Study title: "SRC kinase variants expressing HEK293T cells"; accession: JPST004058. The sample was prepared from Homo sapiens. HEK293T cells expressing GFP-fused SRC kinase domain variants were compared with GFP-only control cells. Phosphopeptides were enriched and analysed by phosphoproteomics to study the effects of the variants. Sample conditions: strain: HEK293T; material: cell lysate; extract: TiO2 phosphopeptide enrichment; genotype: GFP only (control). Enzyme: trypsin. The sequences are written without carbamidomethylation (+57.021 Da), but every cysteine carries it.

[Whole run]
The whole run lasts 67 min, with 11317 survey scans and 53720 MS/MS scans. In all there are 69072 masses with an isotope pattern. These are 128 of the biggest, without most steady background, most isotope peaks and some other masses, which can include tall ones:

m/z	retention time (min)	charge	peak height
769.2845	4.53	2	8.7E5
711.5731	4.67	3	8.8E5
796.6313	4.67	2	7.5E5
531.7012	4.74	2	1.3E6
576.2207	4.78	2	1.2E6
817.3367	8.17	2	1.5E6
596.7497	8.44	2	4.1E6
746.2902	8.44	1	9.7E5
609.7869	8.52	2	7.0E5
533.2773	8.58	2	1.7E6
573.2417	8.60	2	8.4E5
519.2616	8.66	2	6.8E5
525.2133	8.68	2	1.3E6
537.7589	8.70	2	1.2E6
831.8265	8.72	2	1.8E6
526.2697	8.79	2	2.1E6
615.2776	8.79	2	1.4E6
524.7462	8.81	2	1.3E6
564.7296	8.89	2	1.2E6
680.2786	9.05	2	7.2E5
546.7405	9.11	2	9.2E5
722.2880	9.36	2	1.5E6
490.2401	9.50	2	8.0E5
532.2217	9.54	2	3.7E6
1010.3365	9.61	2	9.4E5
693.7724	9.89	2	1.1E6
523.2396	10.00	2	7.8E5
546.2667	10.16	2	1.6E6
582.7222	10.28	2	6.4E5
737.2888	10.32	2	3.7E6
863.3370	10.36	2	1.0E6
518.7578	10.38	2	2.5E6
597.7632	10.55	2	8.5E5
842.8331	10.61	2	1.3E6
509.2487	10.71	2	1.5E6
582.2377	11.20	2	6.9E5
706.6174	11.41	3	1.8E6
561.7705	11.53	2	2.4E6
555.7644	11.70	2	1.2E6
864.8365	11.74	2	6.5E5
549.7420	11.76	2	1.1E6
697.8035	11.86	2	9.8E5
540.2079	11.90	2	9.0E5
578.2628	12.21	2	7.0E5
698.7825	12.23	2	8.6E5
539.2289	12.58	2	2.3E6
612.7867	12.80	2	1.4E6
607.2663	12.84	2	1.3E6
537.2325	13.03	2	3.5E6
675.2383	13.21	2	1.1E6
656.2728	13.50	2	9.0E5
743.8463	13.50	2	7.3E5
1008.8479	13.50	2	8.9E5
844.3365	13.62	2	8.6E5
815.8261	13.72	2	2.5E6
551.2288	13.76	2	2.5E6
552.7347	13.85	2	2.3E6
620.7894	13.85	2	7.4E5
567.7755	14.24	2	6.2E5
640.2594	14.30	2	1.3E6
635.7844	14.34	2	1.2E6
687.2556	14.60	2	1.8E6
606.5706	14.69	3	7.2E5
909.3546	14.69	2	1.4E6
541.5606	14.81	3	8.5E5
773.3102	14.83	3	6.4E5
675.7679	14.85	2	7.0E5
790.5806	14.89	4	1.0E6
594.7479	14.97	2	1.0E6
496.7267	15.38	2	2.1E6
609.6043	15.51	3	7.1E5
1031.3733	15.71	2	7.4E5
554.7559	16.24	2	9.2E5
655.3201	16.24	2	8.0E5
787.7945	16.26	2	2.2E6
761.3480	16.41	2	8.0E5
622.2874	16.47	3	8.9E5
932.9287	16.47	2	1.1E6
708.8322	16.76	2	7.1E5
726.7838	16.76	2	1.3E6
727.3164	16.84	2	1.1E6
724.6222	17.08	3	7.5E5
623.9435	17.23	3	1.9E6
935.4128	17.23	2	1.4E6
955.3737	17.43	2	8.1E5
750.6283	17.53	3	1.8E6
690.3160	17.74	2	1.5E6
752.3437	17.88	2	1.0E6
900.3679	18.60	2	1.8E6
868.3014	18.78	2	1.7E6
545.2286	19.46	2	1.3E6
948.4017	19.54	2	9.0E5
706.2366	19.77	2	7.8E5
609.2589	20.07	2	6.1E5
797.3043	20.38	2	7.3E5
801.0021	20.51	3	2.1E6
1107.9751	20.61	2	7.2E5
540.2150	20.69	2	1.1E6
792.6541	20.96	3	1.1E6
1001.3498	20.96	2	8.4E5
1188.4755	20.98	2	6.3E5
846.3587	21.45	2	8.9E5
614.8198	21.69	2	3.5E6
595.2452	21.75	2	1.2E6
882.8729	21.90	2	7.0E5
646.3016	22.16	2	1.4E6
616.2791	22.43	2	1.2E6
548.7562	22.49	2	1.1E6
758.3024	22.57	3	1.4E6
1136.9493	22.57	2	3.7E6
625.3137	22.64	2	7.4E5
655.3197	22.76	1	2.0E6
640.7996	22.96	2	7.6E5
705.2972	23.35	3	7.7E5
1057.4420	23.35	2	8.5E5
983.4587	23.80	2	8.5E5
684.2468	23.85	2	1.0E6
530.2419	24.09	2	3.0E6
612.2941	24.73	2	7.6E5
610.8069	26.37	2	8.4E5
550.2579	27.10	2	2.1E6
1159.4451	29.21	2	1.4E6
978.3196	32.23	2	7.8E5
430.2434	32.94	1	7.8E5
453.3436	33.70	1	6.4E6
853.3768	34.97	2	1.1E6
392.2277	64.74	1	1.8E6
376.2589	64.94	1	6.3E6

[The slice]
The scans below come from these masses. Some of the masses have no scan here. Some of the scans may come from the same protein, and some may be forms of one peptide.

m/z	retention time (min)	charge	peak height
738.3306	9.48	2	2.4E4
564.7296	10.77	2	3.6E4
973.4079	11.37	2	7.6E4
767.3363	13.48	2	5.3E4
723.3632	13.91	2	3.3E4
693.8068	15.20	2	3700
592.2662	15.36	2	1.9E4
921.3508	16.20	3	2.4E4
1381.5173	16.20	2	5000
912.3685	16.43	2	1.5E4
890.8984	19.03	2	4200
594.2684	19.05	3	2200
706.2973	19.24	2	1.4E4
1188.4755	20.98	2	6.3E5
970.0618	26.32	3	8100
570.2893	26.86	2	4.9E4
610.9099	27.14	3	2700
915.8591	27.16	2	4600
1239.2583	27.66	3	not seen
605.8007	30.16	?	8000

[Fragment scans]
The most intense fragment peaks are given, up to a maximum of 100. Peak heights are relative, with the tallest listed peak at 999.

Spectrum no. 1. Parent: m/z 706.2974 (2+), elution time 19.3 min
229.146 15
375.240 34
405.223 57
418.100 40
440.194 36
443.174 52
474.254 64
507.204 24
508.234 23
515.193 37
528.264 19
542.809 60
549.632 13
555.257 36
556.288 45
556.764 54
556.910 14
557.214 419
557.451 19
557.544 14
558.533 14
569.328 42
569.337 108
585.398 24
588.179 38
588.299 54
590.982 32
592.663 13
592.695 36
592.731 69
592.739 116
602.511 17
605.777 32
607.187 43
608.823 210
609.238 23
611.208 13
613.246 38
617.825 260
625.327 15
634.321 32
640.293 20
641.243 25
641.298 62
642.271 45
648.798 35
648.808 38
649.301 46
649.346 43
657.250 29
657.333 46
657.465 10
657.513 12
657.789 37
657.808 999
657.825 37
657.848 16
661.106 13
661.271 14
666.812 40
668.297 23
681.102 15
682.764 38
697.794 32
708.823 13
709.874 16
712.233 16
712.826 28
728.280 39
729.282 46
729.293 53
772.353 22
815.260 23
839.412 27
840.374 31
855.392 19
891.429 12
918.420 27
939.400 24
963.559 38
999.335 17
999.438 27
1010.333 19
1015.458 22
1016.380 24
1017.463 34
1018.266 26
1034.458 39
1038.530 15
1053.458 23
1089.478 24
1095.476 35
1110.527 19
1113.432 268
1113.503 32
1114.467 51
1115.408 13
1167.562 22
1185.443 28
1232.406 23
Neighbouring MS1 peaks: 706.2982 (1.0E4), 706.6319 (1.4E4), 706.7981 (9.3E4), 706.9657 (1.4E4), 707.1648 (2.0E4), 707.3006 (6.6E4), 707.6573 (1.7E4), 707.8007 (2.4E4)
Labelled peaks: 474.25 is y4, 641.24 is y5, 728.28 is y6, 1016.38 is y8, 1113.43 is y9, 557.21 is y9(2+), 592.73 is y10(2+), 642.27 is y11(2+), 999.34 is y8-17, 1015.46 is y9-98, 508.23 is y9-98(2+), 840.37 is b9-98, 697.79 is precursor-17(2+)
Best hit: GAVAPCQSS[Phospho]PMAR
Assignment confidence: 0.90
Other possibilities: GAVAPCQS[Phospho]SPMAR (confidence 0.10)
The doubt is over which residue is modified.
From: Myb/SANT-like DNA-binding domain-containing protein 7 (MSANTD7, A0A1W2PQ72)

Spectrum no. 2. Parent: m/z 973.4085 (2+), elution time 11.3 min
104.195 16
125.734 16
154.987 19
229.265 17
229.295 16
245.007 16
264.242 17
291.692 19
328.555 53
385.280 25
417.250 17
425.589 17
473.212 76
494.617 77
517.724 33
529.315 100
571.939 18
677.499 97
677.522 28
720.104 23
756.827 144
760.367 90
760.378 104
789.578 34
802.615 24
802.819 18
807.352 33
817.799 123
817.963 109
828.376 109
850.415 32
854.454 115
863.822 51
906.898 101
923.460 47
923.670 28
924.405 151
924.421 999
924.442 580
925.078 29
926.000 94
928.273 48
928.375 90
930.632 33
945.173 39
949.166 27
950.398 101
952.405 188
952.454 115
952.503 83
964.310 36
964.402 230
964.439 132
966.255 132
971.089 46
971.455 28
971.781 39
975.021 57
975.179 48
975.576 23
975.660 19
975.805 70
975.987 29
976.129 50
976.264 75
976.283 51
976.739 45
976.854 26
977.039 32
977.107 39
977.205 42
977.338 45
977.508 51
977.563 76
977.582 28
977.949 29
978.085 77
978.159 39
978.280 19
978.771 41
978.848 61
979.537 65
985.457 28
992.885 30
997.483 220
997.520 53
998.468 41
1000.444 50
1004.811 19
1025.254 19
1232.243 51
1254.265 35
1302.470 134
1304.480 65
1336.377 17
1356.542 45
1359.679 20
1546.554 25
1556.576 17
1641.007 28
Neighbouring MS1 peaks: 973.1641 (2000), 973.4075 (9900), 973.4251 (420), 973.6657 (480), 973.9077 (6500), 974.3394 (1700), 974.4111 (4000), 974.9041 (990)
Labelled peaks: 529.32 is y4, 1302.47 is b12, 1546.55 is b14, 828.38 is y7-98, 1000.44 is y9-98, 924.42 is precursor-98(2+), 964.40 is precursor-18(2+)
Best hit: SSSISEEKGDS[Phospho]DDEKPR
Assignment confidence: 0.70
Other possibilities: S[Phospho]SSISEEKGDSDDEKPR (confidence 0.15)
The doubt is over which residue is modified.
From: Apoptotic chromatin condensation inducer in the nucleus (ACIN1, Q9UKV3)

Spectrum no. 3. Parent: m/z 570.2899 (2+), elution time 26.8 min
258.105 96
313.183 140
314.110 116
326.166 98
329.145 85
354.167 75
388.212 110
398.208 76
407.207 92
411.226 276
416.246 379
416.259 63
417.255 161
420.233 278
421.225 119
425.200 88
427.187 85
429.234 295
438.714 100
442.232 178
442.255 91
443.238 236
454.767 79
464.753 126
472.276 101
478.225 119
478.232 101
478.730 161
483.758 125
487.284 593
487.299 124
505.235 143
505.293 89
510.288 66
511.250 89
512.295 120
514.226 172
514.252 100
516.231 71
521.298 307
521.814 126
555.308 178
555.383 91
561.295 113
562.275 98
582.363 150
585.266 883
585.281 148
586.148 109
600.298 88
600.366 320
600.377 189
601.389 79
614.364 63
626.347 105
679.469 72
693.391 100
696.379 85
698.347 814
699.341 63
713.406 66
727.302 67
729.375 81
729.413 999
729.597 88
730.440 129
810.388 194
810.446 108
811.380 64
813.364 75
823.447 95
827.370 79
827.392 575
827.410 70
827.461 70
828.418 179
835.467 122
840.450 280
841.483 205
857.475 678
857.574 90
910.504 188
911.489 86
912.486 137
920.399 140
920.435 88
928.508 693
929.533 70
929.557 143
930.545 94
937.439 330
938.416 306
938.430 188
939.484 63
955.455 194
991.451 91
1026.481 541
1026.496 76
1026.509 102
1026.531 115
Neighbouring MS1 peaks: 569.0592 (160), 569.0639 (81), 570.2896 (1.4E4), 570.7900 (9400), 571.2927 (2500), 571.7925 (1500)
Labelled peaks: 314.11 is y2, 427.19 is y3, 514.23 is y4, 585.27 is y5, 698.35 is y6, 827.39 is y7, 955.46 is y8, 478.23 is y8(2+), 1026.48 is y9, 313.18 is b3, 442.23 is b4, 555.31 is b5, 626.35 is b6, 416.25 is y4-98, 487.28 is y5-98, 600.38 is y6-98, 729.41 is y7-98, 857.48 is y8-98, 937.44 is y8-18, 938.43 is y8-17, 429.23 is y8-98(2+), 928.51 is y9-98, 464.75 is y9-98(2+), 505.24 is y9-17(2+), 425.20 is b4-17, 521.30 is precursor-98(2+), 561.30 is precursor-18(2+), 329.15 is int AQE
Best hit: IAQEIASLS[Phospho]K
Assignment confidence: 0.95
Other possibilities: n/a
From: RalA-binding protein 1 (RALBP1, Q15311)

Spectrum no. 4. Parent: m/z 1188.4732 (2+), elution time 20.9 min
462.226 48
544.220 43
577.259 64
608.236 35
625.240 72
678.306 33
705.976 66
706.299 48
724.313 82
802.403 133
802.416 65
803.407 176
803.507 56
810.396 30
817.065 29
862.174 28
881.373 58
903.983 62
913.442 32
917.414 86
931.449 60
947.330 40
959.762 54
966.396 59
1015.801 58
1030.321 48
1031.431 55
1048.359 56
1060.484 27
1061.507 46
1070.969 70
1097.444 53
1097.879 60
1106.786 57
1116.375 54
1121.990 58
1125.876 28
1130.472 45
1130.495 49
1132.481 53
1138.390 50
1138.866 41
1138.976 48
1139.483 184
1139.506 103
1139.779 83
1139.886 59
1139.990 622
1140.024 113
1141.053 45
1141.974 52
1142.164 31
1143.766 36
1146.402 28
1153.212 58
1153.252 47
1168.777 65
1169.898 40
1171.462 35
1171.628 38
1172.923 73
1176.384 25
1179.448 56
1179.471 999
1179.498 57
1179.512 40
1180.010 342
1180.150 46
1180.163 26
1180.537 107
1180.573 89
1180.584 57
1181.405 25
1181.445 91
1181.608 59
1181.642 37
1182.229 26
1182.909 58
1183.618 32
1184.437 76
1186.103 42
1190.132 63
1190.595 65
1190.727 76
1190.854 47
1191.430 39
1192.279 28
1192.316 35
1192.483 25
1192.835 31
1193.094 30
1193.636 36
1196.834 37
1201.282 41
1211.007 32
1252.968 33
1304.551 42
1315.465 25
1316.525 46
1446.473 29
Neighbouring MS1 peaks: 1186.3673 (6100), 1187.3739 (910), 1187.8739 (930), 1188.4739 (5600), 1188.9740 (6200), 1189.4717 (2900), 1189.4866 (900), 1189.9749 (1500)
Labelled peaks: 462.23 is y4, 577.26 is y5, 802.40 is y7, 931.45 is y8, 1060.48 is y9, 1304.55 is y11, 966.40 is y16(2+), 913.44 is y8-18, 917.41 is y16-98(2+), 625.24 is b6-18, 724.31 is b7-18, 1139.48 is precursor-98(2+), 1179.47 is precursor-18(2+)
Best hit: EGEEPTVYS[Phospho]DEEEPKDESAR
Assignment confidence: 0.65
Other possibilities: EGEEPT[Phospho]VYSDEEEPKDESAR (confidence 0.15); EGEEPTVY[Phospho]SDEEEPKDESAR (confidence 0.05)
The doubt is over which residue is modified.
From: Membrane-associated progesterone receptor component 1 (PGRMC1, O00264)

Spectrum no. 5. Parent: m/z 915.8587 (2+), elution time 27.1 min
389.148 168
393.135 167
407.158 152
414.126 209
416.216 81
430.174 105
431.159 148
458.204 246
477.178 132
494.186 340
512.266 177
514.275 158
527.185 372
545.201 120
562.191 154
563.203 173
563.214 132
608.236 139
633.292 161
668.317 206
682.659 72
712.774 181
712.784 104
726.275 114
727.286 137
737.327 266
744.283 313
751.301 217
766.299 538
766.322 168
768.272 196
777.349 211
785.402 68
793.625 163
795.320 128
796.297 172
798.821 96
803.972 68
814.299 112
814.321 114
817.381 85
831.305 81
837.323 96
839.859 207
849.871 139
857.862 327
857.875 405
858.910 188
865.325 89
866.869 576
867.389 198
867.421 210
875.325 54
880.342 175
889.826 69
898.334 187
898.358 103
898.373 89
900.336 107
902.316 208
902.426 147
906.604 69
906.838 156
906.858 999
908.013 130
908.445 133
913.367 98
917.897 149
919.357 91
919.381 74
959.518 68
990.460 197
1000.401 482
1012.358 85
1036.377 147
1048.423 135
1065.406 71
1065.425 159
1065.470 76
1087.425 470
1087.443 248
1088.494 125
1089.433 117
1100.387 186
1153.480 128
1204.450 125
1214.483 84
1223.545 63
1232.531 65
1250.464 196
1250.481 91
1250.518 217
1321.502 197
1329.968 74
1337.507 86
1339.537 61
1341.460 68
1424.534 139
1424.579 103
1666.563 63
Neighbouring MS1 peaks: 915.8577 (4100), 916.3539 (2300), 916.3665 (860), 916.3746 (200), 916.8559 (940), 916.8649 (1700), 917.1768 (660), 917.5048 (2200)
Labelled peaks: 512.27 is y4, 766.30 is y6, 913.37 is y7, 1000.40 is y8, 1087.43 is y9, 1250.48 is y10, 1337.51 is y11, 1424.53 is y12, 712.78 is y12(2+), 407.16 is b3, 494.19 is b4, 744.28 is b6, 831.31 is b7, 1065.43 is b9, 668.32 is y6-98, 902.43 is y8-98, 389.15 is b3-18, 563.21 is b5-18, 726.28 is b6-18, 814.30 is b7-17, 900.34 is b8-18, 768.27 is b13-18(2+), 1666.56 is b14-18, 866.87 is precursor-98(2+), 906.86 is precursor-18(2+)
Best hit: ENYSSYSSFSS[Phospho]PHMK
Assignment confidence: 0.95
Other possibilities: ENYSSYSSFS[Phospho]SPHMK (confidence 0.05)
The doubt is over which residue is modified.
From: DBIRD complex subunit ZNF326 (ZNF326, Q5BKZ1)

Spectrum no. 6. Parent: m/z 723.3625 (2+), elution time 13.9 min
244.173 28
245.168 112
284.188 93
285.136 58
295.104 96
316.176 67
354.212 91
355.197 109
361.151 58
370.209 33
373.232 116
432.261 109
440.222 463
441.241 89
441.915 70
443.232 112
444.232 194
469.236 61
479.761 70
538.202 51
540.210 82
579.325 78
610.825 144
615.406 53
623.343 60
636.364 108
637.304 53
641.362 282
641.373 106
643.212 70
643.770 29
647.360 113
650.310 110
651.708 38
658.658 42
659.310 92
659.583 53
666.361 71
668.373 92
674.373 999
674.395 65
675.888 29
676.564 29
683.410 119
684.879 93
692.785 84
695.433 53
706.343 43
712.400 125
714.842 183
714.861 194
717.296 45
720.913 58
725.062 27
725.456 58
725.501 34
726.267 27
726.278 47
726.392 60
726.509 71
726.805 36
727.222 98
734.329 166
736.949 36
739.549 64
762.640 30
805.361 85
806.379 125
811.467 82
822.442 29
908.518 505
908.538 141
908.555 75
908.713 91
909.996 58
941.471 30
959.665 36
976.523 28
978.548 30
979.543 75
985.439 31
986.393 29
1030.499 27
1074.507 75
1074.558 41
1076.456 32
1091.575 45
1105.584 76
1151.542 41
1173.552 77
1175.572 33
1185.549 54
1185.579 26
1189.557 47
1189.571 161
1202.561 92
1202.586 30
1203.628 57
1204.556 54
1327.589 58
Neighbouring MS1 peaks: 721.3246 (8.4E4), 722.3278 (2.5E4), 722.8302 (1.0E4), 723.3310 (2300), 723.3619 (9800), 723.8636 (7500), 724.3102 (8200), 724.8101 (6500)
Labelled peaks: 641.36 is y6, 712.40 is y7, 811.47 is y8, 908.52 is y9, 1189.56 is y11, 659.31 is y12(2+), 538.20 is b4, 734.33 is b6, 805.36 is b7, 1074.51 is b10, 1202.56 is b11, 650.31 is b12(2+), 354.21 is y3-18, 355.20 is y3-17, 623.34 is y6-18, 1091.58 is y11-98, 440.22 is b4-98, 717.30 is b6-17, 985.44 is b9-18, 976.52 is b10-98, 1185.55 is b11-17, 674.37 is precursor-98(2+), 714.84 is precursor-17(2+)
Best hit: KQNS[Phospho]PVAPTAQPK
Assignment confidence: 0.99
Other possibilities: n/a
From: Coiled-coil and C2 domain-containing protein 1A (CC2D1A, Q6P1N0)

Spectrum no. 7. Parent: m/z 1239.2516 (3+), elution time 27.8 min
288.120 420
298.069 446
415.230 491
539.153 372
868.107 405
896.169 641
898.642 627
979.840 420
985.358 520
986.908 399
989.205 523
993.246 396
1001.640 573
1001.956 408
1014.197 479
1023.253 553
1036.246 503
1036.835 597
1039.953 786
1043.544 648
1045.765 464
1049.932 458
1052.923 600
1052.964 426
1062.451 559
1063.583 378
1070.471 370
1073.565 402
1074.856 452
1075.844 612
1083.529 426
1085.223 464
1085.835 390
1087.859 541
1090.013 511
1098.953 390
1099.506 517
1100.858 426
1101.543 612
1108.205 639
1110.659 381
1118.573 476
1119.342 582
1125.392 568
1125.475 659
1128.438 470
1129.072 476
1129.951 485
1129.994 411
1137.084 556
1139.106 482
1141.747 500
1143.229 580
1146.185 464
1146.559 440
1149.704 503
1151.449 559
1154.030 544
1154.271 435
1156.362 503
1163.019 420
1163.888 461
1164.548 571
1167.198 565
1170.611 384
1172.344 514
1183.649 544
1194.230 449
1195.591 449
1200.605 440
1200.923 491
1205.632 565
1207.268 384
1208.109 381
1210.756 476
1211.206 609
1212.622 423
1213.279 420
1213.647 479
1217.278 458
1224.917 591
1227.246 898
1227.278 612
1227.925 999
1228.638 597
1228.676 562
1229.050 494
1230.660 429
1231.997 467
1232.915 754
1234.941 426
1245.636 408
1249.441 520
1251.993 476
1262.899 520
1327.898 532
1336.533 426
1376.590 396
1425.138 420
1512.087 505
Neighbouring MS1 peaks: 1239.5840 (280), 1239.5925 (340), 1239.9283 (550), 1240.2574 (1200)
Labelled peaks: none made
Best hit: no peptide assigned

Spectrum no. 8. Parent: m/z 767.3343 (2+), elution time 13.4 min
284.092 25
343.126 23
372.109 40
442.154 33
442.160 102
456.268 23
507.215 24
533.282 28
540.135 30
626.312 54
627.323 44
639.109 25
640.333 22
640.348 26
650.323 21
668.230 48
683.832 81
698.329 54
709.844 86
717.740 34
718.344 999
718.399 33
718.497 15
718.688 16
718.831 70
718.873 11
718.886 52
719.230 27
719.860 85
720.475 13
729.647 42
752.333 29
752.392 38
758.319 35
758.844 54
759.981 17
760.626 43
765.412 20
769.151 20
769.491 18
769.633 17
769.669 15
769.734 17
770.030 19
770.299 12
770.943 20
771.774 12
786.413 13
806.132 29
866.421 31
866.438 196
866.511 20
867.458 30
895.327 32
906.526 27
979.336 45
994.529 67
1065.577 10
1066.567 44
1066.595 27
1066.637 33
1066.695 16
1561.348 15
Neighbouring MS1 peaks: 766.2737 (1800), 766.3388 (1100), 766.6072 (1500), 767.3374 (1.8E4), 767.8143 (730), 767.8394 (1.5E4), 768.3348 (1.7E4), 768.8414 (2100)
Labelled peaks: 640.35 is y6, 866.44 is y8, 994.53 is y9, 1065.58 is y10, 533.28 is y10(2+), 626.31 is y12(2+), 683.83 is y13(2+), 540.14 is b5, 668.23 is b6, 442.16 is b5-98, 718.34 is precursor-98(2+), 758.32 is precursor-18(2+)
Best hit: S[Phospho]DGEAKPEPSPSPR
Assignment confidence: 0.90
Other possibilities: n/a
From: DNA (cytosine-5)-methyltransferase 1 (DNMT1, P26358)

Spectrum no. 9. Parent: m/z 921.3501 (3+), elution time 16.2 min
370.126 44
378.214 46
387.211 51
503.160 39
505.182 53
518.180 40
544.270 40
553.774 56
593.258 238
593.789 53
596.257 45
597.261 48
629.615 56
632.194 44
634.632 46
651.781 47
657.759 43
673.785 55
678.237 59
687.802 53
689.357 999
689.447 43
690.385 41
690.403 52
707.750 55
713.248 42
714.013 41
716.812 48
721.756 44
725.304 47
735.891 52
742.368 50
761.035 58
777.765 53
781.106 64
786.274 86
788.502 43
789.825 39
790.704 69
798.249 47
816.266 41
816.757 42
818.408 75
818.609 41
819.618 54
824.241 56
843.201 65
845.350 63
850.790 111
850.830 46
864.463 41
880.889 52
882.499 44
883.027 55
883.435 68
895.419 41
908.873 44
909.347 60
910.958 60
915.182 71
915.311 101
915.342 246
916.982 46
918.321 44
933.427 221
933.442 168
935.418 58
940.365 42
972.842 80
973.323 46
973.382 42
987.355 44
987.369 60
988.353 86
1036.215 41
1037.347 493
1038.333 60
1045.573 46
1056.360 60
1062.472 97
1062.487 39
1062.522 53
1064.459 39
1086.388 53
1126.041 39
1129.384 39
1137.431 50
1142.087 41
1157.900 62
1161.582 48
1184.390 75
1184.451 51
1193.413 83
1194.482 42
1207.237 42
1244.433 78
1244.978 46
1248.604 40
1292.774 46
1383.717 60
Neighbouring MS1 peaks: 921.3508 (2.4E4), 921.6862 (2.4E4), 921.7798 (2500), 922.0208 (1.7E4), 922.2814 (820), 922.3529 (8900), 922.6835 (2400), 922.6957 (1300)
Labelled peaks: 689.36 is y7, 818.41 is y8, 933.43 is y9, 1062.47 is y10, 596.26 is y11(2+), 725.30 is y13(2+), 789.83 is y14(2+), 1184.39 is b9, 721.76 is b11(2+), 786.27 is b12(2+), 850.79 is b13(2+), 915.31 is b14(2+), 972.84 is b15(2+), 1037.35 is b16(2+), 1129.38 is b18(2+), 1157.90 is b19(2+), 1193.41 is b20(2+), 651.78 is y12-18(2+), 845.35 is y15-18(2+), 1244.43 is y21-17(2+), 1038.33 is b8-17, 777.77 is b12-17(2+), 988.35 is b16-98(2+), 915.34 is precursor-18(3+), 503.16 is int DEEE
Best hit: KEQES[Phospho]DEEEEEEEEDEPSGATTR
Assignment confidence: 0.99
Other possibilities: n/a
From: Biorientation of chromosomes in cell division protein 1-like 1 (BOD1L1, Q8NFC6)

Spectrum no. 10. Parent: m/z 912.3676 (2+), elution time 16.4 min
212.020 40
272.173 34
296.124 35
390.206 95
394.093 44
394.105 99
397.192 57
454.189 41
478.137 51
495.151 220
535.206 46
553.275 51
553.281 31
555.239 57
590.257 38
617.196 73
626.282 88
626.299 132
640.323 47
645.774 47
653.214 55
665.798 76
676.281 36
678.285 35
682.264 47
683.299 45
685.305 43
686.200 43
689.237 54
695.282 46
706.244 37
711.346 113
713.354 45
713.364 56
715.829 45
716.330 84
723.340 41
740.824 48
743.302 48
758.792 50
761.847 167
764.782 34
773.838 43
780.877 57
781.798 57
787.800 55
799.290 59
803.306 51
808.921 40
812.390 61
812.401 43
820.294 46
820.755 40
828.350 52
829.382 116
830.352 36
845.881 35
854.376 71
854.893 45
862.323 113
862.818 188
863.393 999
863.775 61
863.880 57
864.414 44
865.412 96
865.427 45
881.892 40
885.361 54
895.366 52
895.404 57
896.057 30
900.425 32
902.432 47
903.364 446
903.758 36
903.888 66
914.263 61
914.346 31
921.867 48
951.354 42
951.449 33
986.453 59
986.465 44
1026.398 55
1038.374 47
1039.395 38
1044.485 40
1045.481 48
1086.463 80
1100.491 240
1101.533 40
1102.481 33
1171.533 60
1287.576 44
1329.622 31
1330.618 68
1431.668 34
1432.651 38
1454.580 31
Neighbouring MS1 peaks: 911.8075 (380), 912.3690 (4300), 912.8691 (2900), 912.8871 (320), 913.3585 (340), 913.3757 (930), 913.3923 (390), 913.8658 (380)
Labelled peaks: 390.21 is y4, 553.28 is y5, 711.35 is y7, 812.39 is y8, 986.45 is y10, 1100.49 is y12, 1171.53 is y13, 1329.62 is y15, 715.83 is y16(2+), 394.11 is b3, 495.15 is b4, 653.21 is b6, 296.12 is b3-98, 454.19 is b5-98, 555.24 is b6-98, 626.28 is b7-98, 706.24 is b7-18, 683.30 is b8-98, 820.29 is b9-18, 1086.46 is b13-98, 863.39 is precursor-98(2+), 903.36 is precursor-18(2+)
Best hit: S[Phospho]PETGTAGGSSTASYSAGR
Assignment confidence: 0.90
Other possibilities: n/a
From: Biorientation of chromosomes in cell division protein 1-like 1 (BOD1L1, Q8NFC6)

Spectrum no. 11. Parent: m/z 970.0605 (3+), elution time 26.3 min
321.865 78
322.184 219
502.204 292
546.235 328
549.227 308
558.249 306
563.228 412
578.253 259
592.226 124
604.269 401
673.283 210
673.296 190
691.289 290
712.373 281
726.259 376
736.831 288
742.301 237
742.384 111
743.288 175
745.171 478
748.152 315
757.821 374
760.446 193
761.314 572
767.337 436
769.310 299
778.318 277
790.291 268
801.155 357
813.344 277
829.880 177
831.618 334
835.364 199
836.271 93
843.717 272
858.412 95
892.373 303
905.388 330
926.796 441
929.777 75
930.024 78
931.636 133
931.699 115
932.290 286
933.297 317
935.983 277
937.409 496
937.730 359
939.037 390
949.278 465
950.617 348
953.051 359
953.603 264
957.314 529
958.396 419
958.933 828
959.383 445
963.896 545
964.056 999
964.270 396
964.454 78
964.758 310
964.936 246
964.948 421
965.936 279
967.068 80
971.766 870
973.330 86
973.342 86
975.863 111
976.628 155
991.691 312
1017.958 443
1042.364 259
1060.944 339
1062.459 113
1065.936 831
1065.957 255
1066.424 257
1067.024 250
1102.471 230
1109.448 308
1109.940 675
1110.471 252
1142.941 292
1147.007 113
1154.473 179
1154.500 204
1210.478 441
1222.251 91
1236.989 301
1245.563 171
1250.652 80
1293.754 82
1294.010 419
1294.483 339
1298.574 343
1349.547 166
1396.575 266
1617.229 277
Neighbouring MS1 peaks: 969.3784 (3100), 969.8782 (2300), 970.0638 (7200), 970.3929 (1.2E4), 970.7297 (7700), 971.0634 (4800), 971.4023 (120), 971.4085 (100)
Labelled peaks: 322.18 is y2, 549.23 is y9(2+), 1065.94 is y18(2+), 1109.45 is y19(2+), 604.27 is b6, 691.29 is b7, 778.32 is b8, 1294.01 is b24(2+), 673.28 is b7-18, 1298.57 is b13-17, 937.41 is precursor-98(3+), 964.06 is precursor-18(3+)
Best hit: VDSSTNSSPSPQQSES[Phospho]LS[Phospho]PAHTSDFR
Assignment confidence: 0.20
Other possibilities: VDSSTNSSPSPQQS[Phospho]ESLS[Phospho]PAHTSDFR (confidence 0.10); VDSSTNSSPS[Phospho]PQQSESLS[Phospho]PAHTSDFR (confidence 0.10)
The doubt is over which residue is modified.
From: B-cell CLL/lymphoma 7 protein family member B (BCL7B, Q9BQE9), if the peptide is right

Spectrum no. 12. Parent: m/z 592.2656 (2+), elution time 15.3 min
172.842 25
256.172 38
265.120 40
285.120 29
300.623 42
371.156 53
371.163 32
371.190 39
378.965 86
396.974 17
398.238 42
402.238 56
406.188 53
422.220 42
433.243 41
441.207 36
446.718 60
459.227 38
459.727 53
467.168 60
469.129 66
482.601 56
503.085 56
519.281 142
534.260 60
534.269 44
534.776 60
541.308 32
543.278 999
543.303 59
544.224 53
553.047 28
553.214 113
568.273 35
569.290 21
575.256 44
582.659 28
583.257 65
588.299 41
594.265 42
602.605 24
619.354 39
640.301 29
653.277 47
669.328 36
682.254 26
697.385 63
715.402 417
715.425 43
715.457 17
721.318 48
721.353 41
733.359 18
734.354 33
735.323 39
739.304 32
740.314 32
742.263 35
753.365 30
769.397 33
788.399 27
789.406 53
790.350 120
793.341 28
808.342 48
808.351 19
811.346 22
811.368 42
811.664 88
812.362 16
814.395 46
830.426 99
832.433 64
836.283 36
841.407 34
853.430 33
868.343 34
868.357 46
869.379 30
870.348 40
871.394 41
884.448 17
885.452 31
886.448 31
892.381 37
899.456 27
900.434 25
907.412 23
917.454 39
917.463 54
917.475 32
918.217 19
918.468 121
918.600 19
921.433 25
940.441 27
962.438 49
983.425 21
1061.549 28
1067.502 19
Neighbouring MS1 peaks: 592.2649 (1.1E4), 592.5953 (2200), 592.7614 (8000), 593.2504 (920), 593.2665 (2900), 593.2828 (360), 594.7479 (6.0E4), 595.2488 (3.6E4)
Labelled peaks: 519.28 is y4, 715.40 is y6, 830.43 is y7, 917.45 is y8, 459.23 is y8(2+), 469.13 is b4, 697.39 is y6-18, 899.46 is y8-18, 900.43 is y8-17, 371.16 is b4-98, 811.35 is b8-98, 543.28 is precursor-98(2+), 583.26 is precursor-18(2+), 569.29 is int PVEDK
Best hit: S[Phospho]VSDPVEDKK
Assignment confidence: 0.99
Other possibilities: n/a
From: Biorientation of chromosomes in cell division protein 1-like 1 (BOD1L1, Q8NFC6)

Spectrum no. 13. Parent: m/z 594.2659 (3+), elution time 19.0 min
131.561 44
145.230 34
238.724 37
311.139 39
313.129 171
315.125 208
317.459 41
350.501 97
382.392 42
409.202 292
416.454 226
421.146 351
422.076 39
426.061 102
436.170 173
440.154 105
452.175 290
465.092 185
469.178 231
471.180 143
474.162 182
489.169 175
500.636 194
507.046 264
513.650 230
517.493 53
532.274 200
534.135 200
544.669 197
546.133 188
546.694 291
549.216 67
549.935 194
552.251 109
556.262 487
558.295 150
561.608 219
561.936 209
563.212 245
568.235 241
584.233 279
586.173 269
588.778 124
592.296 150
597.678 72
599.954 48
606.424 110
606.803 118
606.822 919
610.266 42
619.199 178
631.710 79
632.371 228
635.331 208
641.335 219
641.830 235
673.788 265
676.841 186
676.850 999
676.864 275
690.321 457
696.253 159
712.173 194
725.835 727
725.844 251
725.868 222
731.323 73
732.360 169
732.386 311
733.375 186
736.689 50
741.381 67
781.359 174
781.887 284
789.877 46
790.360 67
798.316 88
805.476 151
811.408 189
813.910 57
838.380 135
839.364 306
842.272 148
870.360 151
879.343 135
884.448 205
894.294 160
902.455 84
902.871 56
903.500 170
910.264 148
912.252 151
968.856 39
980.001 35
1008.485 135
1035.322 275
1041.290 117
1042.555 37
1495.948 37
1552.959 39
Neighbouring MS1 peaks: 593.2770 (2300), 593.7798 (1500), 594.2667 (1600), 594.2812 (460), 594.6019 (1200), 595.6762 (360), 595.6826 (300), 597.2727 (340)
Labelled peaks: 532.27 is y4, 902.46 is y8, 558.30 is y10(2+), 606.82 is y11(2+), 690.32 is y12(2+), 725.84 is y13(2+), 789.88 is y14(2+), 879.34 is b8, 884.45 is y8-18, 641.34 is y12-98(2+), 676.85 is y13-98(2+), 471.18 is b5-98, 568.24 is b6-98, 781.36 is b8-98, 561.61 is precursor-98(3+)
Best hit: DSQAS[Phospho]PGRPSSVEEVR
Assignment confidence: 0.90
Other possibilities: n/a
From: Peroxisome proliferator-activated receptor gamma coactivator 1-beta (PPARGC1B, Q86YN6)

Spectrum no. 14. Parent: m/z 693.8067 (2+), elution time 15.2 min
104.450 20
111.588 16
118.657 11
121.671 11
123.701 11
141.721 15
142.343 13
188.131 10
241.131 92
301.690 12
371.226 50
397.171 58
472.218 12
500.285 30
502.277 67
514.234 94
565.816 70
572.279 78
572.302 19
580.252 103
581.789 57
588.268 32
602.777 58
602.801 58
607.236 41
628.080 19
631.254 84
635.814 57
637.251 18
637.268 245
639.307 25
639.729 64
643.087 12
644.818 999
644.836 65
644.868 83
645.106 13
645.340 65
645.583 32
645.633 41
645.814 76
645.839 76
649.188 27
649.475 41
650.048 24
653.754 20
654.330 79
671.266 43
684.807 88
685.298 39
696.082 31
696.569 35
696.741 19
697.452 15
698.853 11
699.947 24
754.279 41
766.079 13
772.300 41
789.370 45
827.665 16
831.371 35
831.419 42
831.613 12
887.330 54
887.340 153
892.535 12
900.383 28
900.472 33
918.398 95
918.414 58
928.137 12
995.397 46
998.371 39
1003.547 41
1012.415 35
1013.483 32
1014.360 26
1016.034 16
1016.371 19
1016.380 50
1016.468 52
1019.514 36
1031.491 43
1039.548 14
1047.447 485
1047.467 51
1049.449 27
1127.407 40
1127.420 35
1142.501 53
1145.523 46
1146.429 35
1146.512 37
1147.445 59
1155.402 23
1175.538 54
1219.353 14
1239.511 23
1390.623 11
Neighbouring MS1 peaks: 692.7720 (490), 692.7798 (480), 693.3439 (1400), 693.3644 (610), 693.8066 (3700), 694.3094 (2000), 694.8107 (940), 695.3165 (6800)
Labelled peaks: 671.27 is y5, 887.34 is y7, 1016.38 is y8, 637.27 is y10(2+), 371.23 is b3, 831.37 is b7, 998.37 is b8, 789.37 is y7-98, 918.40 is y8-98, 1047.45 is y9-98, 1127.42 is y9-18, 1175.54 is y10-98, 588.27 is y10-98(2+), 900.38 is b8-98, 1013.48 is b9-98, 644.82 is precursor-98(2+), 684.81 is precursor-18(2+), 685.30 is precursor-17(2+)
Best hit: IKEESEDS[Phospho]LEK
Assignment confidence: 0.99
Other possibilities: n/a
From: Teashirt homolog 1 (TSHZ1, Q6ZSZ6)

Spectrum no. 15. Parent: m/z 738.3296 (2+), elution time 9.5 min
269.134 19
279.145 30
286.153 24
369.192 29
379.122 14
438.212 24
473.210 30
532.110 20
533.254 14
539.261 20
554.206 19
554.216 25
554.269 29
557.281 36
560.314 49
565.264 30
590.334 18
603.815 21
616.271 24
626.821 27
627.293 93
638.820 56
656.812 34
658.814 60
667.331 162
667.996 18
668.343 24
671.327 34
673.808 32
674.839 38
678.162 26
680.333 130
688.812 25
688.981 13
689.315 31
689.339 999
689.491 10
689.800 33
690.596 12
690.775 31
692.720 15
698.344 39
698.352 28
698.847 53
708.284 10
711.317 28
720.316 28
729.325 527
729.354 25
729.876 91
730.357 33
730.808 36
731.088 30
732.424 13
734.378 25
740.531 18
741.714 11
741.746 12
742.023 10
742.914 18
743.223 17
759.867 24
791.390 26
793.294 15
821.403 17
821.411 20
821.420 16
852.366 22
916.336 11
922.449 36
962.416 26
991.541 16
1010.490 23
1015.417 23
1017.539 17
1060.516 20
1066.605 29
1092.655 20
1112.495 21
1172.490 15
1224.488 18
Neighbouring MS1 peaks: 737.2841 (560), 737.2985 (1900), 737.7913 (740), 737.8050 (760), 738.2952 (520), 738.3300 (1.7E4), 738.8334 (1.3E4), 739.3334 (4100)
Labelled peaks: 560.31 is y5, 734.38 is y7, 821.41 is y8, 922.45 is y9, 673.81 is y12(2+), 286.15 is b2, 554.21 is b4, 916.34 is b8, 1172.49 is y11-18, 369.19 is b3-18, 689.34 is precursor-98(2+), 729.33 is precursor-18(2+)
Best hit: ERTS[Phospho]TSSSSVQAR
Assignment confidence: 0.55
Other possibilities: ERT[Phospho]STSSSSVQAR (confidence 0.35)
The doubt is over which residue is modified.
From: Apoptotic chromatin condensation inducer in the nucleus (ACIN1, Q9UKV3)

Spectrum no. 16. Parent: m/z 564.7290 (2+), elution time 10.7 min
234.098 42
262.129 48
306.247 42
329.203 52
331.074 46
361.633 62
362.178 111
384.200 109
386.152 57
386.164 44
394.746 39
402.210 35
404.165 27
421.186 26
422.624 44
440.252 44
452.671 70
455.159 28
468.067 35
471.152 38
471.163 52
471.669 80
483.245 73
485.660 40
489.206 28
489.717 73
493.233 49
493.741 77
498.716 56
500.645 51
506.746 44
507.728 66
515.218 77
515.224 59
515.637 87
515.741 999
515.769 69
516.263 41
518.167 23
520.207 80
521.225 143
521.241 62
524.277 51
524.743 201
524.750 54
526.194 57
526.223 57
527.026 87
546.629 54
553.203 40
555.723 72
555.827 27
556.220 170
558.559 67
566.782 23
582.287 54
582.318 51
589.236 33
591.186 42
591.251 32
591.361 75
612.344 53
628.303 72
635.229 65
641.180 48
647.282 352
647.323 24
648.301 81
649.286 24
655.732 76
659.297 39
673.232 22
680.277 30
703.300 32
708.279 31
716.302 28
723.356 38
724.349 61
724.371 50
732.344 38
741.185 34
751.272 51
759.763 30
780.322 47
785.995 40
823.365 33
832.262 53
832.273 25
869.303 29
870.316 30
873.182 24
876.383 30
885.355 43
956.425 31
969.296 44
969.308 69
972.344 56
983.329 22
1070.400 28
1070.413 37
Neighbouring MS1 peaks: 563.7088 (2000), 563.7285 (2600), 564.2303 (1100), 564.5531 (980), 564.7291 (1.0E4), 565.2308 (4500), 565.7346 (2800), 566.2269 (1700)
Labelled peaks: 421.19 is y3, 647.28 is y5, 972.34 is y8, 708.28 is b6, 404.17 is y3-17, 716.30 is y6-98, 384.20 is b4-98, 489.21 is b8-18(2+), 680.28 is a6, 515.74 is precursor-98(2+), 555.72 is precursor-18(2+), 556.22 is precursor-17(2+)
Best hit: RSAS[Phospho]PERMD
Assignment confidence: 0.85
Other possibilities: n/a
From: Serine/arginine-rich splicing factor 7 (SRSF7, Q16629)

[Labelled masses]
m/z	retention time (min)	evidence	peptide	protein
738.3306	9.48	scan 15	ERTS[Phospho]TSSSSVQAR (site uncertain)	ACIN1
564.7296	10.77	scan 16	RSAS[Phospho]PERMD	SRSF7
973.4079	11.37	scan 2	SSSISEEKGDS[Phospho]DDEKPR (site uncertain)	ACIN1
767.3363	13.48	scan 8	S[Phospho]DGEAKPEPSPSPR	DNMT1
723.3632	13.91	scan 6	KQNS[Phospho]PVAPTAQPK	CC2D1A
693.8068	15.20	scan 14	IKEESEDS[Phospho]LEK	TSHZ1
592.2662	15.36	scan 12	S[Phospho]VSDPVEDKK	BOD1L1
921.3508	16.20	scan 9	KEQES[Phospho]DEEEEEEEEDEPSGATTR	BOD1L1
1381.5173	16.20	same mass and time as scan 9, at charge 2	KEQES[Phospho]DEEEEEEEEDEPSGATTR	BOD1L1
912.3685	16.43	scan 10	S[Phospho]PETGTAGGSSTASYSAGR	BOD1L1
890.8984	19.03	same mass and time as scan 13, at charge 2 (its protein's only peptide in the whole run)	DSQAS[Phospho]PGRPSSVEEVR	PPARGC1B (rests on one peptide)
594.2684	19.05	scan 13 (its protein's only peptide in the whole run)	DSQAS[Phospho]PGRPSSVEEVR	PPARGC1B (rests on one peptide)
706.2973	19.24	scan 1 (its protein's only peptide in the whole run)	GAVAPCQSS[Phospho]PMAR (site uncertain)	MSANTD7 (rests on one peptide)
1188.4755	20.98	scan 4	EGEEPTVYS[Phospho]DEEEPKDESAR (site uncertain)	PGRMC1
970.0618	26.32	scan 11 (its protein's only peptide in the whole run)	VDSSTNSSPSPQQSES[Phospho]LS[Phospho]PAHTSDFR (only a guess)	BCL7B, if the peptide is right (rests on one peptide)
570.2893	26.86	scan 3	IAQEIASLS[Phospho]K	RALBP1
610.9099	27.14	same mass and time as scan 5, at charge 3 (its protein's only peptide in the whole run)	ENYSSYSSFSS[Phospho]PHMK (site uncertain)	ZNF326 (rests on one peptide)
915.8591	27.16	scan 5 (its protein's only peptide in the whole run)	ENYSSYSSFSS[Phospho]PHMK (site uncertain)	ZNF326 (rests on one peptide)
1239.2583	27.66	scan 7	unknown	-
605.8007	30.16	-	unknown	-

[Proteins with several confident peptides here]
- Scans 2 and 15: 2 peptides of Apoptotic chromatin condensation inducer in the nucleus (ACIN1, Q9UKV3). These scans cover residues 206-222 and 695-707 of its 1341 residues.
- Scans 9, 10 and 12: 3 peptides of Biorientation of chromosomes in cell division protein 1-like 1 (BOD1L1, Q8NFC6). These scans cover residues 2475-2493 and 2973-3004 of its 3051 residues.